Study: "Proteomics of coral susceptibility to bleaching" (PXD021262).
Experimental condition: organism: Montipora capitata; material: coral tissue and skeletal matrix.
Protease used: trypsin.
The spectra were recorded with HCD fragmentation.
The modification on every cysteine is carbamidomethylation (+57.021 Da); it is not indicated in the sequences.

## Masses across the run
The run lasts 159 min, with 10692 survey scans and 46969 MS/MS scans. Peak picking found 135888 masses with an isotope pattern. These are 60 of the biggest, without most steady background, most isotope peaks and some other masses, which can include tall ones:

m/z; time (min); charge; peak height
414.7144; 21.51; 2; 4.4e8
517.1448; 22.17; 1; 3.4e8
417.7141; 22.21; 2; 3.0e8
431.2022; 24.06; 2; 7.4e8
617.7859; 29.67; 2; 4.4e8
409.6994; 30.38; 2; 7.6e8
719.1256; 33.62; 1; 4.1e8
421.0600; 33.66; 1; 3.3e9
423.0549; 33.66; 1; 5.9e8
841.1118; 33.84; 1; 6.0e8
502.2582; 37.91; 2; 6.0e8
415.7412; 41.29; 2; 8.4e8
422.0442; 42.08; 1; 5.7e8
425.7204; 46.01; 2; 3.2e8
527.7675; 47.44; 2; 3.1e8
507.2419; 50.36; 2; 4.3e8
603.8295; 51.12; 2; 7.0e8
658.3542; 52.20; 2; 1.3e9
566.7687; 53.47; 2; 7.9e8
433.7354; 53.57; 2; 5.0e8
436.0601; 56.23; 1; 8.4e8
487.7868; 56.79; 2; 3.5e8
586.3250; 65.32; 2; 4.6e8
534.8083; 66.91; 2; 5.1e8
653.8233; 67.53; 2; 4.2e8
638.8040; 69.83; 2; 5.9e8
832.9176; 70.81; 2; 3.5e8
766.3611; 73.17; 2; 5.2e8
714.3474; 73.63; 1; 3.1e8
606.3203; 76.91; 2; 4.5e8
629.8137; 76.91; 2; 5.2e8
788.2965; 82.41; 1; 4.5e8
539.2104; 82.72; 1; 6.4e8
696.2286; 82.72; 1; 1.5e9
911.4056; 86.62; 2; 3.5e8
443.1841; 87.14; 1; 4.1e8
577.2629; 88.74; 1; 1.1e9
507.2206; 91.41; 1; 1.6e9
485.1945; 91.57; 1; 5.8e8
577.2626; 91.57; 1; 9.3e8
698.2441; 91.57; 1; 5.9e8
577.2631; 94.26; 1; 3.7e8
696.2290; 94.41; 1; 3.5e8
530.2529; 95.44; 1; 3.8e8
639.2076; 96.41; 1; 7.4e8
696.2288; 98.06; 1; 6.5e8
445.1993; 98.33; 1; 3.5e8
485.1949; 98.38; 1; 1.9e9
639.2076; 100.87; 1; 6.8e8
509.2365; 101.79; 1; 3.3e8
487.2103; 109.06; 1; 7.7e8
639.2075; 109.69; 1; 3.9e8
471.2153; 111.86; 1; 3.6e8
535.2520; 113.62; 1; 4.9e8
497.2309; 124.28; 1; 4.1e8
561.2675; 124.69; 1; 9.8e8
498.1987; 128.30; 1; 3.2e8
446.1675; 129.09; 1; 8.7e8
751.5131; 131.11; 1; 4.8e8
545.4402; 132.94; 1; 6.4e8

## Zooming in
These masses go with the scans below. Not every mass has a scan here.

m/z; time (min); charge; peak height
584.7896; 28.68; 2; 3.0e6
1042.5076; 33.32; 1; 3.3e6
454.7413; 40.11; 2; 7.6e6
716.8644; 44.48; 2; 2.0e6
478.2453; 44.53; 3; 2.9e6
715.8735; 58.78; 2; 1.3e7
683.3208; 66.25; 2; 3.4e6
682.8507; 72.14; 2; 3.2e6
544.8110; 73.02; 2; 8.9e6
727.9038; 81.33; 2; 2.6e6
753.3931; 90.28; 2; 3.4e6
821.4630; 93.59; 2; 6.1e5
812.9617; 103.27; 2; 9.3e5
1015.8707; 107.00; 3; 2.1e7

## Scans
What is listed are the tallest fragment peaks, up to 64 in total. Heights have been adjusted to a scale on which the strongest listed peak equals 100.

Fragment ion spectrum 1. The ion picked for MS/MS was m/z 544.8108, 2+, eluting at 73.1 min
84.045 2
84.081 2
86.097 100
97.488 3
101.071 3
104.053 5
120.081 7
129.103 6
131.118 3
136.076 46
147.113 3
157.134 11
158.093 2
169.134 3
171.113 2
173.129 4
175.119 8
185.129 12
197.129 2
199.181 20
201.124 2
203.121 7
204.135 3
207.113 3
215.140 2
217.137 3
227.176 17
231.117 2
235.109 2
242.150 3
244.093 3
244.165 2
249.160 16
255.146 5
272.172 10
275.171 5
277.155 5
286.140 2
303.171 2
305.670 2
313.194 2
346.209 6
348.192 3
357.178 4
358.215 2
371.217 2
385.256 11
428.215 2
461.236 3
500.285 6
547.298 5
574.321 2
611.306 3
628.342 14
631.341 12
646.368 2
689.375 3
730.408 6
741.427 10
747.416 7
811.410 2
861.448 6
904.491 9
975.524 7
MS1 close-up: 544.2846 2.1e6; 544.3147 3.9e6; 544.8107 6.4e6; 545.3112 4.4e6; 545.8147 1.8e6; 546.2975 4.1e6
Candidate: IAYLQDIPR
Certainty: very high, 99%
Assignments: {"imm(L/I)": 86.097, "imm(Y)": 136.076, "internal-YL-CO": 249.160, "y5": 628.342, "b2": 185.129, "a2": 157.134, "y3": 385.256, "y6": 741.427, "y2": 272.172, "y7": 904.491, "y1": 175.119, "y8": 975.524, "y4": 500.285, "y2-NH3": 255.146, "internal-YL": 277.155, "internal-LQD": 357.178, "internal-LQ": 242.150, "b3": 348.192, "internal-AY-CO": 207.113, "internal-QD": 244.093, "imm(Q)": 101.071, "internal-AY": 235.109, "imm(Q-NH3)": 84.045, "y5-H2O^2": 305.670, "y6^2": 371.217, "y1-NH3": 158.093}

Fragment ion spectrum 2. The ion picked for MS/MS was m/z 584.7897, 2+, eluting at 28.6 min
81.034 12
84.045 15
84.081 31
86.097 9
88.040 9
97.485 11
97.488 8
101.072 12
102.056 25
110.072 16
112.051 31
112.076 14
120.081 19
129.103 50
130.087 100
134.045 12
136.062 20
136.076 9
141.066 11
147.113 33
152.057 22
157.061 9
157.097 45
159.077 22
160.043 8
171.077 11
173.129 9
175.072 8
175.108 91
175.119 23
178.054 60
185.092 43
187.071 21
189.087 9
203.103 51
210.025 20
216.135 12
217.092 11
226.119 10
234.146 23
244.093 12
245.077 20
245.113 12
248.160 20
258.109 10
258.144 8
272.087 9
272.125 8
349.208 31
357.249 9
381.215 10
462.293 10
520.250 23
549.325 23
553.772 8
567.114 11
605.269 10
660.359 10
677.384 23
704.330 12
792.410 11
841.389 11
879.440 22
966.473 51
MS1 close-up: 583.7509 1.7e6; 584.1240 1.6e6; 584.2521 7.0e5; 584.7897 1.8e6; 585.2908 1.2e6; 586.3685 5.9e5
Candidate: TTSSDQSLTTK
Certainty: very high, 99%
Assignments: {"y1-NH3": 130.087, "a2": 175.108, "b2": 203.103, "y9": 966.473, "y1-H2O": 129.103, "b2-H2O": 185.092, "y1": 147.113, "y3": 349.208, "imm(K-NH3)": 84.081, "y6": 677.384, "y5": 549.325, "y8": 879.440, "y2": 248.160, "imm(Q-NH3)": 84.045, "internal-DQ": 244.093, "imm(Q)": 101.072, "internal-TS-H2O": 171.077, "y7": 792.410, "y4": 462.293, "y6-NH3": 660.359, "imm(L/I)": 86.097, "internal-TS": 189.087, "internal-SS-H2O": 157.061, "imm(D)": 88.040, "internal-SS": 175.072, "b3-H2O": 272.125}

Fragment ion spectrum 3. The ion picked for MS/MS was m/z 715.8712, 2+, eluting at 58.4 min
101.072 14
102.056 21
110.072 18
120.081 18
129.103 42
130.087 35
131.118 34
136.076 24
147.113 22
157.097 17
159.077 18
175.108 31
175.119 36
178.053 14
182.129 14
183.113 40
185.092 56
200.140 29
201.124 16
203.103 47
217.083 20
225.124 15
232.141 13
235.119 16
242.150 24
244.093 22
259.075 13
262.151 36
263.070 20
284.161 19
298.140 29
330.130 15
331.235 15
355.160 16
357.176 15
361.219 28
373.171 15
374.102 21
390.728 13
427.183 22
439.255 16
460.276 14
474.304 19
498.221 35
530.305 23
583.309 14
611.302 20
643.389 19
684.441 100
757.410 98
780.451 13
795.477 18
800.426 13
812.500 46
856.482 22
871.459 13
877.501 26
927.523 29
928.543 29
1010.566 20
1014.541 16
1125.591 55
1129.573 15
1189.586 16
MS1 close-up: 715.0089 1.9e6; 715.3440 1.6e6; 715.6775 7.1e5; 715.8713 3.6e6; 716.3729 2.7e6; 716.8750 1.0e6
Candidate: TTVDSAVPAEEALK
Certainty: very high, 99%
Assignments: {"y7": 757.410, "b2-H2O": 185.092, "b2": 203.103, "y1-H2O": 129.103, "internal-PAEEA": 498.221, "y1-NH3": 130.087, "a2": 175.108, "internal-PAE": 298.140, "y9": 927.523, "y1": 147.113, "y8": 856.482, "internal-PAEE": 427.183, "imm(E)": 102.056, "internal-PAEEAL": 611.302, "b3-H2O": 284.161, "y10": 1014.541, "y3": 331.235, "internal-VDSA": 373.171, "y11": 1129.573, "internal-AEE": 330.130, "y4": 460.276}

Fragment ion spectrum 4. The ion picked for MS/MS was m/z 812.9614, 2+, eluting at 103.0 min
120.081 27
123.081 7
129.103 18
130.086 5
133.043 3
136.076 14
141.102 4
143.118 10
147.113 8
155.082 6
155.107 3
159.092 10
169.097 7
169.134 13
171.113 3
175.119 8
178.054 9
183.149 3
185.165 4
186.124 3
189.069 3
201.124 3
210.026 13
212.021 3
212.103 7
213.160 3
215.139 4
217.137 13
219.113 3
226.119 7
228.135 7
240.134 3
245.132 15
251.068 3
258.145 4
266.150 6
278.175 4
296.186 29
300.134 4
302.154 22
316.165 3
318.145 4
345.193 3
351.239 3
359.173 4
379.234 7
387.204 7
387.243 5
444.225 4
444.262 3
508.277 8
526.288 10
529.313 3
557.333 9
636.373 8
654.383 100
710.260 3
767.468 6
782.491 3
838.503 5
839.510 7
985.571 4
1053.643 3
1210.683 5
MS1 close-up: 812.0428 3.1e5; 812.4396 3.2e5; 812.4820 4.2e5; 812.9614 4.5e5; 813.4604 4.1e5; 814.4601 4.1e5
Candidate: LMGIGPAFAIPPALEK
Certainty: very high, 99%
Assignments: {"y6": 654.383, "imm(F)": 120.081, "b3": 302.154, "y1-H2O": 129.103, "b2": 245.132, "a2": 217.137, "internal-GI-CO": 143.118, "y5": 557.333, "y1": 147.113, "internal-PPALE": 508.277, "y6-H2O": 636.373, "internal-PAFA": 387.204, "internal-GPA": 226.119, "internal-AIPP": 379.234, "internal-PA": 169.097, "internal-GIG": 228.135, "internal-GP": 155.082, "internal-PPA": 266.150, "y7": 767.468, "y12": 1210.683, "y1-NH3": 130.086, "y8": 838.503, "y2-H2O": 258.145, "y9": 985.571, "internal-MGIG": 359.173, "internal-PA-CO": 141.102, "internal-AF": 219.113, "internal-GI": 171.113, "internal-PAF": 316.165, "internal-MG": 189.069}

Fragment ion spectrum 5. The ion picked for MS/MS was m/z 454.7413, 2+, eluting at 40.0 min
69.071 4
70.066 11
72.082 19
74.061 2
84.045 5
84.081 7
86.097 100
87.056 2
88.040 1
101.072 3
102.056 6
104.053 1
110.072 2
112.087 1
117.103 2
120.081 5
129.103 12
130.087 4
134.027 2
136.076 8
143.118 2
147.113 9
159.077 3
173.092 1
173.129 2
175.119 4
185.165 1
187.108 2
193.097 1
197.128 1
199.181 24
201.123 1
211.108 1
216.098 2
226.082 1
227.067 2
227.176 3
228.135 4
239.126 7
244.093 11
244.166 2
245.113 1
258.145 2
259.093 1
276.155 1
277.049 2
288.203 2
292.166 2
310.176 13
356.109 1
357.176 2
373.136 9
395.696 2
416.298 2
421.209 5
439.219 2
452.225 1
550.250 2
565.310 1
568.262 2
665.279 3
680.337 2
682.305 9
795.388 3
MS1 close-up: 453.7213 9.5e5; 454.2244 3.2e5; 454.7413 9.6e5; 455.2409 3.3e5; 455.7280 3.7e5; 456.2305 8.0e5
Candidate: IINEEYK
Certainty: high, 85%
Runners-up: LNLEEYK (very low, 15%)
Assignments, assuming the first: {"imm(L/I)": 86.097, "a2": 199.181, "y2": 310.176, "y1-H2O": 129.103, "internal-NE": 244.093, "internal-NEE": 373.136, "y5": 682.305, "y1": 147.113, "imm(Y)": 136.076, "imm(K-NH3)": 84.081, "imm(E)": 102.056, "y3-H2O": 421.209, "imm(E-H2O)": 84.045, "y1-NH3": 130.087, "internal-IN": 228.135, "y6": 795.388, "b2": 227.176, "y5-NH3": 665.279, "internal-INE": 357.176, "internal-NE-CO": 216.098, "y2-H2O": 292.166, "imm(N)": 87.056, "y4": 568.262, "y3": 439.219, "y4-H2O": 550.250, "internal-NE-H2O": 226.082, "internal-EE": 259.093}

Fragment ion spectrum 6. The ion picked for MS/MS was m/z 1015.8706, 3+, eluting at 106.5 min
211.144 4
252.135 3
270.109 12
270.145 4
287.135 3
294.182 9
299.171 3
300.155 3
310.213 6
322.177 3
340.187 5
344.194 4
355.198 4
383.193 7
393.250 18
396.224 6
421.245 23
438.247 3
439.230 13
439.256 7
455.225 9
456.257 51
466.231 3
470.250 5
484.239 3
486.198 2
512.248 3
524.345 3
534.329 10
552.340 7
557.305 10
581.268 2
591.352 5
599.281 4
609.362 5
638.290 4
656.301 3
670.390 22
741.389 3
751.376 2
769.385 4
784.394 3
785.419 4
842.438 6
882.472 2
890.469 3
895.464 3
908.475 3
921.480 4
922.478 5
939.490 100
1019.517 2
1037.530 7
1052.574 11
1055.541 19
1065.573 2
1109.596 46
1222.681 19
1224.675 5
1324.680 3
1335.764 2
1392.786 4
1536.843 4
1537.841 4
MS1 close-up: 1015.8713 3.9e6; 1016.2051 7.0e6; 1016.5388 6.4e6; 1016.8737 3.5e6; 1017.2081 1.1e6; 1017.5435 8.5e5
Candidate: unassigned

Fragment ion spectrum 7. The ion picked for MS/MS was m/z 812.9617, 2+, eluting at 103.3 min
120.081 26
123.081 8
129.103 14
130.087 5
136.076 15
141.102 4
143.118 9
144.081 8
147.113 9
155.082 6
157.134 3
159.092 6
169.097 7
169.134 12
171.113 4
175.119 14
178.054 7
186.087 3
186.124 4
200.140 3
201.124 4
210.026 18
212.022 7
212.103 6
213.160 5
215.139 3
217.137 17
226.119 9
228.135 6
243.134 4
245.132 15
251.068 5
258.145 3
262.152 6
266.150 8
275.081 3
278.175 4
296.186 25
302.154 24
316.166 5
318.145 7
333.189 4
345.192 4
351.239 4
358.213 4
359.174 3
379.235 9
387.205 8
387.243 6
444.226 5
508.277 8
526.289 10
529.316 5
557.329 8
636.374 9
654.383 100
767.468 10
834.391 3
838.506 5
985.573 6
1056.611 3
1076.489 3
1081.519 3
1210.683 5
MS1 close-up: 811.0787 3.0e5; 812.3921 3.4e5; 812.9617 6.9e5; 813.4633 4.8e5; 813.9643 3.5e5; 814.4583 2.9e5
The same precursor as scan 4 and at about the same time. The peaks in common include scan 4's b3, y1, y5, y6, y7, y8, y9 and y12.
Candidate: LMGIGPAFAIPPALEK
Certainty: very high, 99%
Assignments: {"y6": 654.383, "imm(F)": 120.081, "b3": 302.154, "a2": 217.137, "b2": 245.132, "y1-H2O": 129.103, "y7": 767.468, "internal-GPA": 226.119, "y6-H2O": 636.374, "internal-GI-CO": 143.118, "internal-AIPP": 379.235, "y1": 147.113, "internal-PAFA": 387.205, "y5": 557.329, "internal-PPA": 266.150, "internal-PPALE": 508.277, "internal-PA": 169.097, "internal-GP": 155.082, "y9": 985.573, "internal-GIG": 228.135, "y8": 838.506, "internal-PAF": 316.166, "y1-NH3": 130.087, "y12": 1210.683, "internal-GI": 171.113, "internal-PA-CO": 141.102, "internal-LE": 243.134, "y2-H2O": 258.145, "internal-MGIG": 359.174, "internal-LE-CO": 215.139, "y10": 1056.611}

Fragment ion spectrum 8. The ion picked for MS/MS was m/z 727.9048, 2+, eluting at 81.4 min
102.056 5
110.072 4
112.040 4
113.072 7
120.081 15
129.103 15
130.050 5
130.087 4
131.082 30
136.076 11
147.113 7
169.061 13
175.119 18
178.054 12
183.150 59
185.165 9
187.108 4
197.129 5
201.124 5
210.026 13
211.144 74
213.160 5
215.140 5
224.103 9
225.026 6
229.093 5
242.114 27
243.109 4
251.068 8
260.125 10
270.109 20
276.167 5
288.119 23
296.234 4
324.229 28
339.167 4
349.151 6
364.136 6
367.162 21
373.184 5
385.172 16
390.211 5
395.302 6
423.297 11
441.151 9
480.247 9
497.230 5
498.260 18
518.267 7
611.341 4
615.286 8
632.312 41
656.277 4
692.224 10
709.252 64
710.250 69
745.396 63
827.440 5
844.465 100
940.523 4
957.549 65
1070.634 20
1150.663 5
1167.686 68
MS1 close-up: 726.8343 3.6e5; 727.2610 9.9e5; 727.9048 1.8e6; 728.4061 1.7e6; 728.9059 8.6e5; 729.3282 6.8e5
Candidate: [Acetyl]-SGTPLIVLNQNTR
Certainty: very high, 99%
Assignments: {"y7": 844.465, "internal-PL": 211.144, "y10": 1167.686, "y8": 957.549, "y6": 745.396, "internal-PL-CO": 183.150, "y5": 632.312, "internal-PLI": 324.229, "b3": 288.119, "b4-H2O": 367.162, "b3-H2O": 270.109, "y9": 1070.634, "y1": 175.119, "b5": 498.260, "b4": 385.172, "b2-H2O": 169.061, "internal-PLIV": 423.297, "a3": 260.125, "internal-IV-CO": 185.165, "b5-H2O": 480.247, "y5-NH3": 615.286, "y4": 518.267, "y2": 276.167, "a1": 102.056, "internal-IV": 213.160, "y3": 390.211, "y7-NH3": 827.440, "y10-NH3": 1150.663, "b1": 130.050, "y3-NH3": 373.184, "y8-NH3": 940.523, "b6": 611.341, "internal-NQ": 243.109}

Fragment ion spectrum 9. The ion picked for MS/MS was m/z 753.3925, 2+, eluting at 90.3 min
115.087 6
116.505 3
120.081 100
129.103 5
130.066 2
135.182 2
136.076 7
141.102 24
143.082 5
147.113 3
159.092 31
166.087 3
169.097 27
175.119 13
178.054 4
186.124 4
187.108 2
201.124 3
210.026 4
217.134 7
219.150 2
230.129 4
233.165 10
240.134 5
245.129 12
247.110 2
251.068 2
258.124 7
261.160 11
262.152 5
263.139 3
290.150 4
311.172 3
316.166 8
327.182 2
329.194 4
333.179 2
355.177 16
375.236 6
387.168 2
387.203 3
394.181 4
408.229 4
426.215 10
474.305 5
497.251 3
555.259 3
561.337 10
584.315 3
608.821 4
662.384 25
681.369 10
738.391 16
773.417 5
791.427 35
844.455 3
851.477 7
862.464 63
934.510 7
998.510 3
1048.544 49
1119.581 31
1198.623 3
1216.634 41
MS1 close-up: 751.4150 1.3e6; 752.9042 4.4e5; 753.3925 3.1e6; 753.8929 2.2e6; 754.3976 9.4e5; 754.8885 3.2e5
Candidate: not identified

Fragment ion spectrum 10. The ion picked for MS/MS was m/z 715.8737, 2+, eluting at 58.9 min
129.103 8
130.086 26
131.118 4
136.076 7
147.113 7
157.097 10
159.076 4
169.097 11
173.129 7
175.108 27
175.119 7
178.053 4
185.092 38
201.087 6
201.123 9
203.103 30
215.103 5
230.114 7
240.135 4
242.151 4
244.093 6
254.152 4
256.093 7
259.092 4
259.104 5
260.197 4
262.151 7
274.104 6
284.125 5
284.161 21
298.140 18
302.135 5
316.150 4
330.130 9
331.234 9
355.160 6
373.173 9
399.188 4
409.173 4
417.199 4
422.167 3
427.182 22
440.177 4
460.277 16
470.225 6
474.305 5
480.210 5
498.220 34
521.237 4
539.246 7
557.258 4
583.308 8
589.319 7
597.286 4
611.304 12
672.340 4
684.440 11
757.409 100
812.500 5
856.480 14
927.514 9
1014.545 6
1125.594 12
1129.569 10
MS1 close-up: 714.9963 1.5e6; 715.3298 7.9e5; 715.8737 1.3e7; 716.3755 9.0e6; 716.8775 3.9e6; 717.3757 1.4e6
The same precursor as scan 3 and at about the same time. Shared peaks include that scan's y1, y3, y4, y7, y8, y9, y10 and y11.
Candidate: TTVDSAVPAEEALK
Certainty: very high, 99%
Assignments: {"y7": 757.409, "b2-H2O": 185.092, "internal-PAEEA": 498.220, "b2": 203.103, "a2": 175.108, "y1-NH3": 130.086, "internal-PAEE": 427.182, "b3-H2O": 284.161, "internal-PAE": 298.140, "y4": 460.277, "y8": 856.480, "internal-PAEEAL": 611.304, "internal-PA": 169.097, "y11": 1129.569, "internal-VDSA": 373.173, "y9": 927.514, "internal-AEE": 330.130, "internal-TV": 201.123, "y3": 331.234, "y1-H2O": 129.103, "y1": 147.113, "internal-DSA-H2O": 256.093, "internal-TV-CO": 173.129, "y5": 589.319, "y10": 1014.545, "internal-AE": 201.087, "internal-DSA": 274.104, "internal-VD": 215.103, "internal-VDS": 302.135, "internal-VDS-H2O": 284.125, "b4": 417.199, "y2": 260.197, "b6-H2O": 557.258, "internal-SA": 159.076, "b4-H2O": 399.188, "internal-TVD": 316.150, "internal-EE": 259.092}

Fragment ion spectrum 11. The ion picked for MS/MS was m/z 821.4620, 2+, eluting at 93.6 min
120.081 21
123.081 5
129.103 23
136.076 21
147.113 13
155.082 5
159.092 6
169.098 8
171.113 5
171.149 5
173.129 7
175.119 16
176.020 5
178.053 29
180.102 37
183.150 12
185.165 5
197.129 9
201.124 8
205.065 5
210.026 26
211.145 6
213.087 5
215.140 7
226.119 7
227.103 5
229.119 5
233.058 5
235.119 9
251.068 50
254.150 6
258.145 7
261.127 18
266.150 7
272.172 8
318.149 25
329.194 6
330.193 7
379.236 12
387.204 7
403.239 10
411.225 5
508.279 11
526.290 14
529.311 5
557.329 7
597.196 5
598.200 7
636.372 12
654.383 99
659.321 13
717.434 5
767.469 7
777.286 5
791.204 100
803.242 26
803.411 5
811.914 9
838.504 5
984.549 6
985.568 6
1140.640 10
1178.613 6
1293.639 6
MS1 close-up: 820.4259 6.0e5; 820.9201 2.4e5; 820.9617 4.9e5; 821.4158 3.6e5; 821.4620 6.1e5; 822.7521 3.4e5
Candidate: LM[Oxidation]GIGPAFAIPPALEK at M+1
Certainty: very high, 99%
Assignments: {"y6": 654.383, "b3": 318.149, "y1-H2O": 129.103, "imm(F)": 120.081, "b2": 261.127, "y1": 147.113, "internal-AIPP": 379.236, "y6-H2O": 636.372, "internal-PPALE": 508.279, "b2-CH4SO": 197.129, "internal-PPA": 266.150, "y2-H2O": 258.145, "y7": 767.469, "internal-GPA": 226.119, "y5": 557.329, "internal-PAFA": 387.204, "b3-CH4SO": 254.150, "y9": 985.568, "b8": 803.411, "y8": 838.504, "internal-PALE": 411.225}

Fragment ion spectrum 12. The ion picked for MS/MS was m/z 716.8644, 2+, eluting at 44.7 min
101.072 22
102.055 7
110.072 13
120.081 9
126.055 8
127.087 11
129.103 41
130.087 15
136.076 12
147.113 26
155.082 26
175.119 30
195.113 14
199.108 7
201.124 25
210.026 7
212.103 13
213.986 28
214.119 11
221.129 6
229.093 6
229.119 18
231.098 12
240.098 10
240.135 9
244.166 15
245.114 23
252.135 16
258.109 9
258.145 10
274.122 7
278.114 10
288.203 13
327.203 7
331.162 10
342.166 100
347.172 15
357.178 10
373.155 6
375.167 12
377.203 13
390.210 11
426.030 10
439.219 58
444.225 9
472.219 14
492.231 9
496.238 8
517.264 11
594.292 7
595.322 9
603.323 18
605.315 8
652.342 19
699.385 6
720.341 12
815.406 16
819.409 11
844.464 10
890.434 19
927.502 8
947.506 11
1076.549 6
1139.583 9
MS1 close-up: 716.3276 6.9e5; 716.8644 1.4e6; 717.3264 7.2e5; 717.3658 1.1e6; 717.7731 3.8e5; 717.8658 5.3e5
Candidate: VEQEKVDLDTEK
Certainty: very high, 99%
Assignments: {"y1-H2O": 129.103, "y1": 147.113, "a2": 201.124, "imm(Q)": 101.072, "b2": 229.119, "y1-NH3": 130.087, "y3": 377.203, "y6": 720.341, "y7": 819.409, "y8": 947.506, "y2-H2O": 258.145, "b3": 357.178, "y4": 492.231, "y5": 605.315, "imm(E)": 102.055, "y10-NH3^2": 594.292, "y9": 1076.549}

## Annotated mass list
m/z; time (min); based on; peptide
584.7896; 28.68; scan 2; TTSSDQSLTTK
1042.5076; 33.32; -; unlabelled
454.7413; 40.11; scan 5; IINEEYK
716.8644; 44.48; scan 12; VEQEKVDLDTEK
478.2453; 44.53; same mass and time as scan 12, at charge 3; VEQEKVDLDTEK
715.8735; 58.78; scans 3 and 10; TTVDSAVPAEEALK
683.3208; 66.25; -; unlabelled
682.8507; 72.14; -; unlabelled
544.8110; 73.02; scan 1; IAYLQDIPR
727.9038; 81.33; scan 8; [Acetyl]-SGTPLIVLNQNTR
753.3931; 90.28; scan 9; unlabelled
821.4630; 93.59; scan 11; LM[Oxidation]GIGPAFAIPPALEK at M+1
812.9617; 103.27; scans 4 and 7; LMGIGPAFAIPPALEK
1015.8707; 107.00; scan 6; unlabelled